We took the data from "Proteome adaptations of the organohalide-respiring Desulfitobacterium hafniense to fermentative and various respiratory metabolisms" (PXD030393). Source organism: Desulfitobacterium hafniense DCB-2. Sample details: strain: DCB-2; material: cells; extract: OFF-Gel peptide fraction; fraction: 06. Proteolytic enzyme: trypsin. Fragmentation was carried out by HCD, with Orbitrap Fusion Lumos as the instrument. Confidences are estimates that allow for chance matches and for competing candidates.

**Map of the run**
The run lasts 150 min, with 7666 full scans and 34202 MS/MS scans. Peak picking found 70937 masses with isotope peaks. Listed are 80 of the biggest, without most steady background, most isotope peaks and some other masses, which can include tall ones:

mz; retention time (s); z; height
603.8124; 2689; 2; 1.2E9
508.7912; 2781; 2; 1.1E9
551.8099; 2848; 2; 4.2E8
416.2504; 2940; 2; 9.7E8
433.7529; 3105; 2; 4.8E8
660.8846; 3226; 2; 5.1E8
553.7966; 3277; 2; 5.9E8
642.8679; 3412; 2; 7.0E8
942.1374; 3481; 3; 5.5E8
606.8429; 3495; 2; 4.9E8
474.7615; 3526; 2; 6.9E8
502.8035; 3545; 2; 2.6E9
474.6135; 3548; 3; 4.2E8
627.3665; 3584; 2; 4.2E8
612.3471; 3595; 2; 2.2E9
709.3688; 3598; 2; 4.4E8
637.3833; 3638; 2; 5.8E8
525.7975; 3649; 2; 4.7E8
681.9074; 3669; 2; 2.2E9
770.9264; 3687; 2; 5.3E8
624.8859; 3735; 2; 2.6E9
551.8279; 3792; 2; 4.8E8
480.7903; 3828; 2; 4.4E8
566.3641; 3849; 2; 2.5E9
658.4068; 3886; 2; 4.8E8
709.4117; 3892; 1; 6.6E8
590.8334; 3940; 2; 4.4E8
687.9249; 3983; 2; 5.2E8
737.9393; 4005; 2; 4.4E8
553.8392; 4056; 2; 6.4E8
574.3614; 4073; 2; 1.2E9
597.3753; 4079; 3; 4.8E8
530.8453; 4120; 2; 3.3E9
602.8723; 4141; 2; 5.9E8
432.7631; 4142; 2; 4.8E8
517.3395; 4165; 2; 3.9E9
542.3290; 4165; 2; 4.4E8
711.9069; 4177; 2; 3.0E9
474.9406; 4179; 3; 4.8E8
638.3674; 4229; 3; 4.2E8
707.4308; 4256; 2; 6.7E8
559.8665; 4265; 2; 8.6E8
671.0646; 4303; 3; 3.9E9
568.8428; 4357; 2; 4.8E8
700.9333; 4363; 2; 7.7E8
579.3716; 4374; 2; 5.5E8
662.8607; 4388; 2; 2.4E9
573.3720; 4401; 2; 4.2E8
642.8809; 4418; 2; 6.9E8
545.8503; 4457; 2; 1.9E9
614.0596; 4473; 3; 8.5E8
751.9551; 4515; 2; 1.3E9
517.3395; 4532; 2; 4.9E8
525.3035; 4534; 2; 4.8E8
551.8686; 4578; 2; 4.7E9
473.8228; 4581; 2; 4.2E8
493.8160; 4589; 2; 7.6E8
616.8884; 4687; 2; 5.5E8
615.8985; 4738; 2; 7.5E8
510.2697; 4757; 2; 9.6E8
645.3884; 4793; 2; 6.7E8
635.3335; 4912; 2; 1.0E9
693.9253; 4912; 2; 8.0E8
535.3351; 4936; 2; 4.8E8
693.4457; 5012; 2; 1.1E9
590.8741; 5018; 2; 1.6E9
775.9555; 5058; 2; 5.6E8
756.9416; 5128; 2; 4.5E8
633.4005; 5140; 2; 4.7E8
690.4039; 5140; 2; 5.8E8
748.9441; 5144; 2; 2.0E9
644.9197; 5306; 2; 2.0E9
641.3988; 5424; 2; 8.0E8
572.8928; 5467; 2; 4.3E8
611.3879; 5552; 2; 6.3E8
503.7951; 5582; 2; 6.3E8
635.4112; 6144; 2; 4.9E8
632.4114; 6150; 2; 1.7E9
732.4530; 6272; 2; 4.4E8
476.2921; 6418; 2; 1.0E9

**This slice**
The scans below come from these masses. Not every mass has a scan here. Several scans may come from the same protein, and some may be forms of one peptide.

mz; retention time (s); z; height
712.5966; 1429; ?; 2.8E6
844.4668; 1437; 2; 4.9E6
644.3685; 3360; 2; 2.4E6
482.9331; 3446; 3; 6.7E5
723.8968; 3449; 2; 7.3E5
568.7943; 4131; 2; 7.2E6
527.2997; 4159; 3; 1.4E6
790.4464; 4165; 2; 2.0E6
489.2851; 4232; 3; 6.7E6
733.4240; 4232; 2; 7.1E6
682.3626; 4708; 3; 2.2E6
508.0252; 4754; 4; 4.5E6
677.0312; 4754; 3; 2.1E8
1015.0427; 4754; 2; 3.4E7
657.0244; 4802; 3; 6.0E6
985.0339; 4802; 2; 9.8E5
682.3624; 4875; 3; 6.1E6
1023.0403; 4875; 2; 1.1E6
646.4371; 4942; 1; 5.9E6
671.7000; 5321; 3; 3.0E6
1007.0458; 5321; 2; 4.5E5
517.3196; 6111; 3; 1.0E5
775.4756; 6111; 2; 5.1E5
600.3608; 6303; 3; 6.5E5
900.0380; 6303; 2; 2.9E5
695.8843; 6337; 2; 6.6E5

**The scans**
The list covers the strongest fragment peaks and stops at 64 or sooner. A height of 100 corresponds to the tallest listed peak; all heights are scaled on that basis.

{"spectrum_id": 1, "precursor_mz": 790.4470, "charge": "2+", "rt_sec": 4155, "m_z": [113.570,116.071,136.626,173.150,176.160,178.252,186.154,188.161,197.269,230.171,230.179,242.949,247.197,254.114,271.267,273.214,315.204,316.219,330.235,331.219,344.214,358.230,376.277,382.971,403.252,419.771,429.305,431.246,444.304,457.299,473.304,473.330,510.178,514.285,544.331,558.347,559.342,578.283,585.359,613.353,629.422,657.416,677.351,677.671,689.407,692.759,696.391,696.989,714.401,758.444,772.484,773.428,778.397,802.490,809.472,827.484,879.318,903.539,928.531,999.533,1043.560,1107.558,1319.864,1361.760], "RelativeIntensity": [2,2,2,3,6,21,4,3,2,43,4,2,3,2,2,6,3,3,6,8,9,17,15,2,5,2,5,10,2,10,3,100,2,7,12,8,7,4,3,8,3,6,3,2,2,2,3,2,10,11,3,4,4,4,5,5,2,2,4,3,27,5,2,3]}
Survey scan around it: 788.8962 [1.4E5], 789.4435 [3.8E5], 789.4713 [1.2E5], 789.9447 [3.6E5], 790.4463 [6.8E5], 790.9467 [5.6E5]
Top candidate: (tmt)-NSM(ox)VTITDPK(tmt)
Probability: 0.99
Not ruled out: n/a
Peak assignments:
473.330: y(2)
230.171: tag ion
1043.560: b(8)-CH4SO
376.277: y(1)
758.444: parent-CH4SO²⁺
714.401: b(5)-CH4SO
431.246: b(2)
344.214: b(1)
613.353: b(4)-CH4SO
514.285: b(3)-CH4SO
403.252: a(2)
1107.558: b(8)
827.484: b(6)-CH4SO
802.490: y(5)
778.397: b(5)
578.283: b(3)
928.531: b(7)-CH4SO
677.351: b(4)
316.219: a(1)
903.539: y(6)
689.407: y(4)

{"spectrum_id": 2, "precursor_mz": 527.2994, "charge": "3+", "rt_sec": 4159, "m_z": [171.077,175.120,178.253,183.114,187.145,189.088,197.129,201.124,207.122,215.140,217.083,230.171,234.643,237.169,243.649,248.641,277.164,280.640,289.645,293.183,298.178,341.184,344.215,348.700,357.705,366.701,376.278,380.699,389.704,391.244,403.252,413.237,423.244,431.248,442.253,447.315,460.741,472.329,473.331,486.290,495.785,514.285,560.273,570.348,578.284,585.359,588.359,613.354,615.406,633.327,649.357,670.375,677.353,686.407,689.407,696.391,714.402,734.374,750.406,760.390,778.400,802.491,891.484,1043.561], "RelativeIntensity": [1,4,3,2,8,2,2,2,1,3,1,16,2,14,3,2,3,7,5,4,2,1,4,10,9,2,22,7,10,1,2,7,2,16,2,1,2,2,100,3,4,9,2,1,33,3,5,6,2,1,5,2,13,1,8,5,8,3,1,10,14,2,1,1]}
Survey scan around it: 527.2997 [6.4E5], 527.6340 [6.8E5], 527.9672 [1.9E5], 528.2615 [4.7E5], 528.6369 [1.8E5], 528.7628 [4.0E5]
The same neutral mass as scan 1, in a different charge state and at about the same time. The peaks in common include scan 1's b(2), b(3), b(4), b(5), y(1), y(2), y(4) and y(5).
Top candidate: (tmt)-NSM(ox)VTITDPK(tmt)
Probability: 0.99
Not ruled out: n/a
Peak assignments:
473.331: y(2)
578.284: b(3)
376.278: y(1)
431.248: b(2)
230.171: tag ion
778.400: b(5)
237.169: y(2)²⁺
677.353: b(4)
760.390: b(5)-H2O
514.285: b(3)-CH4SO
187.145: int. TI-CO
689.407: y(4)
714.402: b(5)-CH4SO
413.237: b(2)-H2O
613.354: b(4)-CH4SO
649.357: a(4)
588.359: y(3)
344.215: b(1)
215.140: int. TI
802.491: y(5)
403.252: a(2)
183.114: int. VT-H2O
189.088: int. TD-CO
201.124: int. VT
560.273: b(3)-H2O
197.129: int. TI-H2O
750.406: a(5)
217.083: int. TD
891.484: b(6)
1043.561: b(8)-CH4SO
570.348: y(3)-H2O

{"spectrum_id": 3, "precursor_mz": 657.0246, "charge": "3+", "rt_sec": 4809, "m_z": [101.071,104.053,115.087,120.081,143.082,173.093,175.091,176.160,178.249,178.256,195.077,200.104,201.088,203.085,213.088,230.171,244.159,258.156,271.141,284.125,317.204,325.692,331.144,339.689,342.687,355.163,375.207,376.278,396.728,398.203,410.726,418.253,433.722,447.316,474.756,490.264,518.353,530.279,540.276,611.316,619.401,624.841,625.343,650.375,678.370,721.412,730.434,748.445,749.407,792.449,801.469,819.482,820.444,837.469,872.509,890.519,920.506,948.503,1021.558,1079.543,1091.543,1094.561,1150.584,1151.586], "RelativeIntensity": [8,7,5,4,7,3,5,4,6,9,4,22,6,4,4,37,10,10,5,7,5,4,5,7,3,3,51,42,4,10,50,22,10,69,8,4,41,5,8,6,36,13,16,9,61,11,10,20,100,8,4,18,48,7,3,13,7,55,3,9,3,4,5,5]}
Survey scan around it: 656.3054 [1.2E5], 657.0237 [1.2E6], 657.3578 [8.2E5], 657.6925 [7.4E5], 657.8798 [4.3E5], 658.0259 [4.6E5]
Top candidate: (tmt)-STPYAAQMAAETAAK(tmt)
Probability: 0.99
Not ruled out: n/a
Peak assignments:
749.407: b(5)
447.316: y(2)
678.370: b(4)
948.503: b(7)
820.444: b(6)
376.278: y(1)
518.353: y(3)
230.171: tag ion
619.401: y(4)
200.104: int. AQ
418.253: b(2)
748.445: y(5)
819.482: y(6)
890.519: y(7)
721.412: a(5)
730.434: y(5)-H2O
650.375: a(4)
1079.543: b(8)
101.071: immonium Q
792.449: a(6)
104.053: immonium M
920.506: a(7)
143.082: int. AA
201.088: int. AE
115.087: int. AA-CO
175.091: int. MA-CO
317.204: b(1)
1151.586: b(9) M+1
271.141: int. AAQ
331.144: int. AQM
1150.584: b(9)
203.085: int. MA
801.469: y(6)-H2O
872.509: y(7)-H2O
173.093: int. TA
1021.558: y(8)

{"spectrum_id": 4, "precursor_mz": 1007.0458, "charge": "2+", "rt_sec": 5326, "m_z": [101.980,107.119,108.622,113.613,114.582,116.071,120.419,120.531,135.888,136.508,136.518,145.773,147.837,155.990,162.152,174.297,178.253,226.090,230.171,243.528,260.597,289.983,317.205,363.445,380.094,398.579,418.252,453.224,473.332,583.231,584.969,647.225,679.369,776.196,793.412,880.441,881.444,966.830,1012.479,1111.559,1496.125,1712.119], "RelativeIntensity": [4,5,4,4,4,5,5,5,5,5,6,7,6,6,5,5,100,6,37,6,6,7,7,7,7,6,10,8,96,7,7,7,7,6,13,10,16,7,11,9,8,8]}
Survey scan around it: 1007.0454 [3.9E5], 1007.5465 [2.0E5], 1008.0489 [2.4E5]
Top candidate: (tmt)-STFNNSMVTITDPK(tmt)
Probability: 0.85
Not ruled out: none of these - 0.15
Peak assignments:
473.332: y(2)
230.171: tag ion
793.412: b(5)
880.441: b(6)
418.252: b(2)
679.369: b(4)
317.205: b(1)

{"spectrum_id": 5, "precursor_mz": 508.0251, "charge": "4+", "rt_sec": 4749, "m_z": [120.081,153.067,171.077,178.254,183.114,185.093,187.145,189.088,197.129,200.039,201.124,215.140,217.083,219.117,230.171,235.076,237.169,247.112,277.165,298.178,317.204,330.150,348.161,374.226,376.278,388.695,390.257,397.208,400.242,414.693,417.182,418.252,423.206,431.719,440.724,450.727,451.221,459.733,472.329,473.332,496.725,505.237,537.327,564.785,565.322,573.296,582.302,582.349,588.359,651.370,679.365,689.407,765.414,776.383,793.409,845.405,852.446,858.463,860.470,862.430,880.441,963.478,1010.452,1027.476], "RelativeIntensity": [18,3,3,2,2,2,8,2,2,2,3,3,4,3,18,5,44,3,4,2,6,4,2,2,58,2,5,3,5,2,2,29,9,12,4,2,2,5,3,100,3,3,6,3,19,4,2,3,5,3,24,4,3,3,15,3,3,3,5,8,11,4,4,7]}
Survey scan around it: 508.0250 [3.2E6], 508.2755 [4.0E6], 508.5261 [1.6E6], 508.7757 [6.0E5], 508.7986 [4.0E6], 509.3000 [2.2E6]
Relative to scan 4, this peptide measures about 15.99 Da heavier. Shared peaks include scan 4's b(1), b(2), b(4), b(5), b(6) and y(2).
Top candidate: (tmt)-STFNNSM(ox)VTITDPK(tmt)
Probability: 0.99
Not ruled out: n/a
Peak assignments:
473.332: y(2)
376.278: y(1)
237.169: y(2)²⁺
418.252: b(2)
679.365: b(4)
565.322: b(3)
230.171: tag ion
120.081: immonium F
793.409: b(5)
880.441: b(6)
862.430: b(6)-H2O
187.145: int. TI-CO
1027.476: b(7)
317.204: b(1)
537.327: a(3)
235.076: int. SM(ox)
390.257: a(2)
400.242: b(2)-H2O
588.359: y(3)
330.150: int. M(ox)VT-H2O
963.478: b(7)-CH4SO
1010.452: b(7)-NH3
689.407: y(4)
217.083: int. TD
852.446: a(6)
201.124: int. VT
776.383: b(5)-NH3
215.140: int. TI
765.414: a(5)
219.117: int. M(ox)V-CO
651.370: a(4)
247.112: int. M(ox)V
183.114: int. VT-H2O
197.129: int. TI-H2O
348.161: int. M(ox)VT
189.088: int. TD-CO

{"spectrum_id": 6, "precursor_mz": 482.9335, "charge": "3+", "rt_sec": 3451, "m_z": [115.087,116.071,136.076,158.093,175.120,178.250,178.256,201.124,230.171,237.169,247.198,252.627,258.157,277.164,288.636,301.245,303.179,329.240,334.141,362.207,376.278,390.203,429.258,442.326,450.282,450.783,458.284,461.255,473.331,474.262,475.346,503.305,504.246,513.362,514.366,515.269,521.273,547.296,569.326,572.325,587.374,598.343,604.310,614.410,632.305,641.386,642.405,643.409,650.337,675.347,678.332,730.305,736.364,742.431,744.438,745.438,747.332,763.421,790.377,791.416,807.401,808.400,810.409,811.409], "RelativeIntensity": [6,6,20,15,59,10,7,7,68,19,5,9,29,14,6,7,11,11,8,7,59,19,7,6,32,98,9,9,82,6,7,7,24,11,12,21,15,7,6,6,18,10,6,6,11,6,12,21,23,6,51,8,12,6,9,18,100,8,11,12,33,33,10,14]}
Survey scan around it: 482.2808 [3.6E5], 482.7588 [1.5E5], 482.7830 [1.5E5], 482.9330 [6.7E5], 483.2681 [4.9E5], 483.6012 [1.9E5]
Top candidate: (tmt)-C(cam)NQDINPK(tmt)
Probability: 0.99
Not ruled out: n/a
Peak assignments:
747.332: b(4)
473.331: y(2)
230.171: tag ion
376.278: y(1)
504.246: b(2)
237.169: y(2)²⁺
390.203: b(1)
587.374: y(3)
632.305: b(3)
730.305: b(4)-NH3
362.207: a(1)
604.310: a(3)

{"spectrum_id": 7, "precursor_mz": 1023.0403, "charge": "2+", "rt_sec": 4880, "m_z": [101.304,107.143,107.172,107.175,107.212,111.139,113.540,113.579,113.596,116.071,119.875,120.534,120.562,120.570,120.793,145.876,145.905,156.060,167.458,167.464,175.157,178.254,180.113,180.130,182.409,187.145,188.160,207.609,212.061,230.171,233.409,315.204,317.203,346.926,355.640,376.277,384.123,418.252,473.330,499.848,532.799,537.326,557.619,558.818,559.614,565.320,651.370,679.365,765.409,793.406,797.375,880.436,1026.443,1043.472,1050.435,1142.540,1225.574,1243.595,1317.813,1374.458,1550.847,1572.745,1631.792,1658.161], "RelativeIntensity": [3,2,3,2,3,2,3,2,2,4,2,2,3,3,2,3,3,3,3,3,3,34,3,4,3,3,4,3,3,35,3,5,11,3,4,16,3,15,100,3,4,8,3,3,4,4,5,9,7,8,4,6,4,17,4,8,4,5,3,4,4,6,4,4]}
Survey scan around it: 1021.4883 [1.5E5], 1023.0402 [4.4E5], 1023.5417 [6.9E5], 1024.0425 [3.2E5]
Relative to scan 4, the neutral mass is about 31.99 Da heavier. Shared peaks include that scan's b(1), b(2), b(4), b(5), b(6) and y(2).
Top candidate: (tmt)-STFNNSM(diox)VTITDPK(tmt)
Probability: 0.90
Not ruled out: n/a
Peak assignments:
473.330: y(2)
230.171: tag ion
1043.472: b(7)
376.277: y(1)
418.252: b(2)
317.203: b(1)
679.365: b(4)
1142.540: b(8)
793.406: b(5)
537.326: a(3)
765.409: a(5)
880.436: b(6)
1572.745: b(12)
1243.595: b(9)
651.370: a(4)
565.320: b(3)
1225.574: b(9)-H2O
1026.443: b(7)-NH3

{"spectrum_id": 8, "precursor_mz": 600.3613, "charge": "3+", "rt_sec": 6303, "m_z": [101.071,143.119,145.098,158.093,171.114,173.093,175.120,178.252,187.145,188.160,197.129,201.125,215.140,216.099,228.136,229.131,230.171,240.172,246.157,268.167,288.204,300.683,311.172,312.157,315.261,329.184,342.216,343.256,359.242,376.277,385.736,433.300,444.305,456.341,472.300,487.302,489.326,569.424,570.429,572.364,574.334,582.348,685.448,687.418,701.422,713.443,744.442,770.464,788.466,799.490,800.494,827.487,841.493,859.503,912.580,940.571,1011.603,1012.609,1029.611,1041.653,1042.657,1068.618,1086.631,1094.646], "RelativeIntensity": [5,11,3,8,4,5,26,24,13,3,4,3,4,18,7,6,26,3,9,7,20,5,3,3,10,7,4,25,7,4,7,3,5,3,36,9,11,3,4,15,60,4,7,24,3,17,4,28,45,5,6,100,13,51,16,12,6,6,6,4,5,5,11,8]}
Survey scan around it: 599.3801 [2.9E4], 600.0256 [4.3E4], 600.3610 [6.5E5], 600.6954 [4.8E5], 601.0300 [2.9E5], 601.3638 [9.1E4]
Top candidate: (tmt)-LEQIGGIATISQIAR
Probability: 0.99
Not ruled out: n/a
Peak assignments:
827.487: b(6)
574.334: y(5)
859.503: y(8)
788.466: y(7)
472.300: b(2)
770.464: b(5)
175.120: y(1)
230.171: tag ion
343.256: b(1)
687.418: y(6)
216.099: int. SQ
713.443: b(4)
912.580: a(7)
572.364: a(3)
841.493: y(8)-H2O
187.145: int. TI-CO
940.571: b(7)
1086.631: y(11)
143.119: int. IG-CO
315.261: a(1)
246.157: y(2)
487.302: y(4)
158.093: y(1)-NH3
1094.646: b(9)-H2O
228.136: int. IGG
685.448: a(4)
329.184: int. ISQ
359.242: y(3)
1012.609: b(8) M+1
1011.603: b(8)
1029.611: y(10)
229.131: y(2)-NH3
444.305: a(2)
799.490: a(6)
173.093: int. AT
1068.618: y(11)-H2O
101.071: immonium Q
197.129: int. TI-H2O
215.140: int. TI
171.114: int. IG
582.348: b(3)-H2O
342.216: y(3)-NH3
201.125: int. IS
311.172: int. ISQ-H2O
145.098: int. AT-CO

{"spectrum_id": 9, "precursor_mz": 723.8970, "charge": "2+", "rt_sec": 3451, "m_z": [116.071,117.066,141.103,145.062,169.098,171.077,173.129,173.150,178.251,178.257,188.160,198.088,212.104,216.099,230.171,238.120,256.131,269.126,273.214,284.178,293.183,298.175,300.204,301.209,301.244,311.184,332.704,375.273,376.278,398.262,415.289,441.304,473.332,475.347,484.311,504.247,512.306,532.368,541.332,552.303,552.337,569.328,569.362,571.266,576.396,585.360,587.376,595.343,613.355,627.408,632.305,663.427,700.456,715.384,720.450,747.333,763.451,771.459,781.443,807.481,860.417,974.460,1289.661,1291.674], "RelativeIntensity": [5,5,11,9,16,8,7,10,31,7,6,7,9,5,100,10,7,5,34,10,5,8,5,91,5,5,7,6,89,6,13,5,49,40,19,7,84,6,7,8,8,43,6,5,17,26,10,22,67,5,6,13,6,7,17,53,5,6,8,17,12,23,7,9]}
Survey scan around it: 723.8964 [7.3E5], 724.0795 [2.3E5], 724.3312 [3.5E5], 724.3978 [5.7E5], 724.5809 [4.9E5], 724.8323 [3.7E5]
Same neutral mass as scan 6, in a different charge state and at about the same time. Shared peaks include that scan's b(2), b(3), b(4), y(1), y(2) and y(3).
Top candidate: (tmt)-C(cam)NQDINPK(tmt)
Probability: 0.99
Not ruled out: n/a
Peak assignments:
230.171: tag ion
376.278: y(1)
747.333: b(4)
473.332: y(2)
974.460: b(6)
860.417: b(5)
587.376: y(3)
715.384: parent-NH3²⁺
504.247: b(2)
569.362: y(3)-H2O
632.305: b(3)
700.456: y(4)

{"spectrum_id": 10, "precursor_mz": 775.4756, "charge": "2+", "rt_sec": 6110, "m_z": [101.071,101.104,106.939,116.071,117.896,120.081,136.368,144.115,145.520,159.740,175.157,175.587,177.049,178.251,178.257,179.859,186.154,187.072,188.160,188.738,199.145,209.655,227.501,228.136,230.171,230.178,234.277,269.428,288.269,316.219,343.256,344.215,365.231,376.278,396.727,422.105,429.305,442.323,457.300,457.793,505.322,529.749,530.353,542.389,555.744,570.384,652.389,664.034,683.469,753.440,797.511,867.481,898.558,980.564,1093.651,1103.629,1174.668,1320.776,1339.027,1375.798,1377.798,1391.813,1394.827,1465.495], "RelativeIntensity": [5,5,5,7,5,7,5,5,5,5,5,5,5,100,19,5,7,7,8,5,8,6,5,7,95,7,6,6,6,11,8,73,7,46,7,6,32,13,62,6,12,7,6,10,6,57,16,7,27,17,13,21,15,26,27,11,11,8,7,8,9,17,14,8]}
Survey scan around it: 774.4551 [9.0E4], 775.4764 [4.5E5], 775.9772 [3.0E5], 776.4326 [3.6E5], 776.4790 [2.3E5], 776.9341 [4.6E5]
Top candidate: (tmt)-NILLNTFEK(tmt)
Probability: 0.99
Not ruled out: n/a
Peak assignments:
230.171: tag ion
344.215: b(1)
457.300: b(2)
570.384: b(3)
376.278: y(1)
429.305: a(2)
1093.651: y(7)
683.469: b(4)
980.564: y(6)
867.481: y(5)
753.440: y(4)
652.389: y(3)
898.558: b(6)
797.511: b(5)
505.322: y(2)
1174.668: b(8)
316.219: a(1)
542.389: a(3)
120.081: immonium F
228.136: int. LN

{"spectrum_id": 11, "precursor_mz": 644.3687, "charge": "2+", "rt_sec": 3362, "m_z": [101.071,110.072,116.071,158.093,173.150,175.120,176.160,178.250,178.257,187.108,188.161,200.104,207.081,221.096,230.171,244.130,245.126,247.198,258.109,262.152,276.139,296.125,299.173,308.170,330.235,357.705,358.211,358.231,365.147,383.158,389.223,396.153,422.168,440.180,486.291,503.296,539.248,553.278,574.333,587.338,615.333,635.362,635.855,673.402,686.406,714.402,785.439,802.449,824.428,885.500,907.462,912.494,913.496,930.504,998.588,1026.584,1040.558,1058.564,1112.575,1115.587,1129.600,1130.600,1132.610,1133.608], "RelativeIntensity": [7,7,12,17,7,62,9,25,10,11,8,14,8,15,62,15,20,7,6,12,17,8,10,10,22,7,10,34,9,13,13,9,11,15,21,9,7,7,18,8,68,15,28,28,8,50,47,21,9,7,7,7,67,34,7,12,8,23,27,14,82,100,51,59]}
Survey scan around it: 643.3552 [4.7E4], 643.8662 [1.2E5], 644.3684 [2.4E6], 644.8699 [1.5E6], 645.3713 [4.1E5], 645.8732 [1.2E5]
Top candidate: (tmt)-QQEVAQISR
Probability: 0.99
Not ruled out: n/a
Peak assignments:
615.333: b(3)
913.496: b(6)
175.120: y(1)
230.171: tag ion
714.402: b(4)
785.439: b(5)
358.231: b(1)
930.504: y(8)
673.402: y(6)
635.855: parent-NH3²⁺
330.235: a(1)
486.291: b(2)
802.449: y(7)
245.126: y(2)-NH3
574.333: y(5)
158.093: y(1)-NH3
635.362: parent-H2O²⁺
200.104: int. AQ
262.152: y(2)
1026.584: b(7)
358.211: y(3)-NH3
299.173: int. VAQ
503.296: y(4)
587.338: a(3)
686.406: a(4)
101.071: immonium Q
998.588: a(7)
885.500: a(6)
912.494: y(8)-H2O
258.109: int. QE

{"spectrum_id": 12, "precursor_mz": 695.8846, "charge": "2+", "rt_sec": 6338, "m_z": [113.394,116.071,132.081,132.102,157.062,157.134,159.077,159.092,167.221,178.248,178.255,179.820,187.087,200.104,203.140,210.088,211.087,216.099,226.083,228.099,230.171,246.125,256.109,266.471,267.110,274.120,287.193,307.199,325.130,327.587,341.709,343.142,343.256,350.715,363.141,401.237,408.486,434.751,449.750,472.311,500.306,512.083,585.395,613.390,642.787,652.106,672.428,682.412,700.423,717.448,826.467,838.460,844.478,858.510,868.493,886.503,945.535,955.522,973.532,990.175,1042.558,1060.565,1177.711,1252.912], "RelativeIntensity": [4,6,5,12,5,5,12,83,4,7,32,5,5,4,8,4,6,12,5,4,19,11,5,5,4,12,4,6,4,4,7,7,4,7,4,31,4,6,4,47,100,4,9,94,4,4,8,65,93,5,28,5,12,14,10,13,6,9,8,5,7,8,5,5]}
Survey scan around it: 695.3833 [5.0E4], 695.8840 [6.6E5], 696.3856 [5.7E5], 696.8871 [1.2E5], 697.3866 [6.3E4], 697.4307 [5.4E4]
Top candidate: (tmt)-GNVISWSSAGAL
Probability: 0.99
Not ruled out: n/a
Peak assignments:
500.306: b(3)
613.390: b(4)
700.423: b(5)
159.092: immonium W
682.412: b(5)-H2O
472.311: a(3)
401.237: b(2)
230.171: tag ion
858.510: a(6)
886.503: b(6)
132.102: y(1)
159.077: int. SA
274.120: int. SW
216.099: int. SAG
246.125: int. SW-CO
868.493: b(6)-H2O
585.395: a(4)
955.522: b(7)-H2O
973.532: b(7)
1060.565: b(8)
203.140: y(2)
672.428: a(5)
1042.558: b(8)-H2O
945.535: a(7)
256.109: int. SW-H2O
287.193: b(1)
200.104: int. AGA

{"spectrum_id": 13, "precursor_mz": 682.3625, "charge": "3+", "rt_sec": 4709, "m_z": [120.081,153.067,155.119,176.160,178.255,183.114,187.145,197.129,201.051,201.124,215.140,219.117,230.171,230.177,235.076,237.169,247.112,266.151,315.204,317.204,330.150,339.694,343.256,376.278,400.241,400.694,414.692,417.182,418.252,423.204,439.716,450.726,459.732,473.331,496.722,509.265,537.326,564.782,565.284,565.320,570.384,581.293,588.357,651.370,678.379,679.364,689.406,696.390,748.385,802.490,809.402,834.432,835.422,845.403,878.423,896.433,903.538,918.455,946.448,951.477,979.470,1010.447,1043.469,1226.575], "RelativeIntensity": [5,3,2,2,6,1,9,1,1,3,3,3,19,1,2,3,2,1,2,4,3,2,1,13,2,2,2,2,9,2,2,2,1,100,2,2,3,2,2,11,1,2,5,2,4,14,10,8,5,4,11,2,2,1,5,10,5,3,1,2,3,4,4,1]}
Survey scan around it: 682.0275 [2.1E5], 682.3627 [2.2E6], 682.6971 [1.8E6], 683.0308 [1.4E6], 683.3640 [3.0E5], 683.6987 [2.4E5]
The same neutral mass as scan 7, at another charge, but 3 min earlier. Shared peaks include scan 7's b(1), b(2), b(3), b(4), b(7), y(1) and y(2).
Top candidate: (tmt)-STFNNSM(diox)VTITDPK(tmt)
Probability: 0.85
Not ruled out: none of these - 0.15
Peak assignments:
473.331: y(2)
230.171: tag ion
679.364: b(4)
376.278: y(1)
565.320: b(3)
689.406: y(4)
418.252: b(2)
187.145: int. TI-CO
120.081: immonium F
588.357: y(3)
903.538: y(6)
1043.469: b(7)
317.204: b(1)
802.490: y(5)
201.124: int. VT
215.140: int. TI
237.169: y(2)²⁺
537.326: a(3)
651.370: a(4)
400.241: b(2)-H2O
183.114: int. VT-H2O
197.129: int. TI-H2O

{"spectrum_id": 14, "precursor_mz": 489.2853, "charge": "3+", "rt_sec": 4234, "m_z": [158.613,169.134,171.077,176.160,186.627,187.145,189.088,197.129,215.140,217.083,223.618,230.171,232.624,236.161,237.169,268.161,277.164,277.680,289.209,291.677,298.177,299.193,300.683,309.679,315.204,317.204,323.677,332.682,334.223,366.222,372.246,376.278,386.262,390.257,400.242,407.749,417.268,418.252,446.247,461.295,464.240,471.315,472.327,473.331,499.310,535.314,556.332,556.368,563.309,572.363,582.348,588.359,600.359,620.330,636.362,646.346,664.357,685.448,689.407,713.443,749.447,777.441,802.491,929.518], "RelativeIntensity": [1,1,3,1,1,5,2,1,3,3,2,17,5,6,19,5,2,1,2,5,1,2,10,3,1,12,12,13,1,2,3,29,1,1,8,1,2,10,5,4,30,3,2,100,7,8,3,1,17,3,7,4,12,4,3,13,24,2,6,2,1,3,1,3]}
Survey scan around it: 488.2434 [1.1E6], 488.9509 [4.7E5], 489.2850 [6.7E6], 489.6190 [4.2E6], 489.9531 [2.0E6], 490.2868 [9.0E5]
Relative to scan 2, this peptide measures about 114.04 Da lighter. Recurring here: that scan's y(1), y(2), y(2)²⁺, y(3), y(4) and y(5). Moved by the same mass: scan 2's b(2) to 317.204 (b(1) here), b(3) to 464.240 (b(2) here), b(4) to 563.309 (b(3) here), b(5) to 664.357 (b(4) here), b(6) to 777.441 (b(5) here).
Top candidate: (tmt)-SM(ox)VTITDPK(tmt)
Probability: 0.99
Not ruled out: n/a
Peak assignments:
473.331: y(2)
464.240: b(2)
376.278: y(1)
664.357: b(4)
237.169: y(2)²⁺
563.309: b(3)
230.171: tag ion
646.346: b(4)-H2O
600.359: b(4)-CH4SO
317.204: b(1)
400.242: b(2)-CH4SO
535.314: a(3)
499.310: b(3)-CH4SO
689.407: y(4)
187.145: int. TI-CO
588.359: y(3)
777.441: b(5)
636.362: a(4)
215.140: int. TI
217.083: int. TD
929.518: b(7)-CH4SO
289.209: a(1)
189.088: int. TD-CO
713.443: b(5)-CH4SO
749.447: a(5)
197.129: int. TI-H2O
802.491: y(5)

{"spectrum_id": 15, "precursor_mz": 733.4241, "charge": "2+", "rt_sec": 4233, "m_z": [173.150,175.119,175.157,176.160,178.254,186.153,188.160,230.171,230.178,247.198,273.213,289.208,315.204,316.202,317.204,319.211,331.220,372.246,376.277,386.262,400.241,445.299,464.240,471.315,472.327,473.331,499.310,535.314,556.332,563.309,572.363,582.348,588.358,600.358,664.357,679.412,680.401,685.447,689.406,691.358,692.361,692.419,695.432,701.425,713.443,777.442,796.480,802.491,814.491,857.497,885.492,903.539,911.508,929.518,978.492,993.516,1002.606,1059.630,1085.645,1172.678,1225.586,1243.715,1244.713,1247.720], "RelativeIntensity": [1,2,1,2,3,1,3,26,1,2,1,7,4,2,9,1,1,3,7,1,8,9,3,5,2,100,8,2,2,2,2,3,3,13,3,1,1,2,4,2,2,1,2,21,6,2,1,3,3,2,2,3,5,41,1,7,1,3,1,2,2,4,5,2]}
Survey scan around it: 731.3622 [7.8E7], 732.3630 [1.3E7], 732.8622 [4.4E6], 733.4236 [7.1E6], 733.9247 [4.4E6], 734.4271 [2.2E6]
Same neutral mass as scan 14, at another charge and at about the same time. Shared peaks include scan 14's b(3), b(4), b(5), y(1), y(2), y(3), y(4) and y(5).
Top candidate: (tmt)-SM(ox)VTITDPK(tmt)
Probability: 0.99
Not ruled out: n/a
Peak assignments:
473.331: y(2)
929.518: b(7)-CH4SO
230.171: tag ion
701.425: parent-CH4SO²⁺
600.358: b(4)-CH4SO
317.204: b(1)
400.241: b(2)-CH4SO
499.310: b(3)-CH4SO
993.516: b(7)
289.208: a(1)
376.277: y(1)
713.443: b(5)-CH4SO
689.406: y(4)
464.240: b(2)
588.358: y(3)
814.491: b(6)-CH4SO
802.491: y(5)
664.357: b(4)
903.539: y(6)
535.314: a(3)
563.309: b(3)
777.442: b(5)
1002.606: y(7)
1085.645: y(8)-CH4SO

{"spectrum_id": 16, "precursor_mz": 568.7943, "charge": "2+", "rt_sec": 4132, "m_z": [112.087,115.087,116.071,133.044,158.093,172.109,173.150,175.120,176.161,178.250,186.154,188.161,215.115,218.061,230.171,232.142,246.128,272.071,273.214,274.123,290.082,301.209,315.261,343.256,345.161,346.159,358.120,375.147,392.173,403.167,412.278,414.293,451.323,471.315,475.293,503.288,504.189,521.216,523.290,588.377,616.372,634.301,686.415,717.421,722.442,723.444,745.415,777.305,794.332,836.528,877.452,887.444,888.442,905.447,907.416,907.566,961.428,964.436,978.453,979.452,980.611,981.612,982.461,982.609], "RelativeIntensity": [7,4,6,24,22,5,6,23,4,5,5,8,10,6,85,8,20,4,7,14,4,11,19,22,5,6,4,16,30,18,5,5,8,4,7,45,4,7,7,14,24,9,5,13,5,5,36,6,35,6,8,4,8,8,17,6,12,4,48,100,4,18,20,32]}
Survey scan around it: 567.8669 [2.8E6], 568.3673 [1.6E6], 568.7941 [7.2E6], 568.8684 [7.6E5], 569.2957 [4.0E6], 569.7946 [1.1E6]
Top candidate: (tmt)-IC(cam)LEC(cam)GR
Probability: 0.99
Not ruled out: n/a
Peak assignments:
230.171: tag ion
503.288: b(2)
745.415: b(4)
794.332: y(6)
392.173: y(3)
616.372: b(3)
133.044: immonium C(cam)
175.120: y(1)
158.093: y(1)-NH3
343.256: b(1)
315.261: a(1)
403.167: int. C(cam)LE
375.147: y(3)-NH3
588.377: a(3)
717.421: a(4)
215.115: y(2)-NH3
634.301: y(5)
232.142: y(2)
905.447: b(5)
877.452: a(5)
521.216: y(4)
475.293: a(2)
112.087: immonium R-NH3
777.305: y(6)-NH3
887.444: b(5)-H2O
504.189: y(4)-NH3

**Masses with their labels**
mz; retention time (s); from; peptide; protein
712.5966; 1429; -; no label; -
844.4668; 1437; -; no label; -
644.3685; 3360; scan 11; (tmt)-QQEVAQISR; Replicative DNA helicase (B8G0I7)
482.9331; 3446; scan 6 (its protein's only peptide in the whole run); (tmt)-C(cam)NQDINPK(tmt); GHMP kinase (B8G246) (rests on one peptide)
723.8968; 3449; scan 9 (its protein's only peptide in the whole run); (tmt)-C(cam)NQDINPK(tmt); GHMP kinase (B8G246) (rests on one peptide)
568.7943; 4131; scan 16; (tmt)-IC(cam)LEC(cam)GR; lysA
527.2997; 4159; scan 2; (tmt)-NSM(ox)VTITDPK(tmt); rpsK
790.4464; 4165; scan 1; (tmt)-NSM(ox)VTITDPK(tmt); rpsK
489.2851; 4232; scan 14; (tmt)-SM(ox)VTITDPK(tmt); rpsK
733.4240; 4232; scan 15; (tmt)-SM(ox)VTITDPK(tmt); rpsK
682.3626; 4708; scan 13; (tmt)-STFNNSM(diox)VTITDPK(tmt); rpsK
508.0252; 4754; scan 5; (tmt)-STFNNSM(ox)VTITDPK(tmt); rpsK
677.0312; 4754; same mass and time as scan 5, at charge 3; (tmt)-STFNNSM(ox)VTITDPK(tmt); rpsK
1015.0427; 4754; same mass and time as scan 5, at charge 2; (tmt)-STFNNSM(ox)VTITDPK(tmt); rpsK
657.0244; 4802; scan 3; (tmt)-STPYAAQMAAETAAK(tmt); rpsK
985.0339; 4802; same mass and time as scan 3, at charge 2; (tmt)-STPYAAQMAAETAAK(tmt); rpsK
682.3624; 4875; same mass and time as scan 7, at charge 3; (tmt)-STFNNSM(diox)VTITDPK(tmt); rpsK
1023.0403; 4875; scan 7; (tmt)-STFNNSM(diox)VTITDPK(tmt); rpsK
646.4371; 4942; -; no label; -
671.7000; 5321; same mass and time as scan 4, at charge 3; (tmt)-STFNNSMVTITDPK(tmt); rpsK
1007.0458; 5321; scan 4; (tmt)-STFNNSMVTITDPK(tmt); rpsK
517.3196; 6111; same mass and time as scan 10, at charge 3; (tmt)-NILLNTFEK(tmt); Replicative DNA helicase (B8G0I7)
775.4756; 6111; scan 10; (tmt)-NILLNTFEK(tmt); Replicative DNA helicase (B8G0I7)
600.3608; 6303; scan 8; (tmt)-LEQIGGIATISQIAR; Replicative DNA helicase (B8G0I7)
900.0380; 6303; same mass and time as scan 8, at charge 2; (tmt)-LEQIGGIATISQIAR; Replicative DNA helicase (B8G0I7)
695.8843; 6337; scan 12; (tmt)-GNVISWSSAGAL; rpsK

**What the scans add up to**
- Scans 1, 2, 3, 4, 5, 7, 12, 13, 14 and 15: 5 peptides of Small ribosomal subunit protein uS11 (rpsK, B8G1Z2). These scans cover residues 25-50 and 58-72 of its 129 residues.
- Scans 8, 10 and 11: 3 peptides of Replicative DNA helicase (Dhaf_4929, B8G0I7). These scans cover residues 77-91, 161-169 and 332-340 of its 444 residues.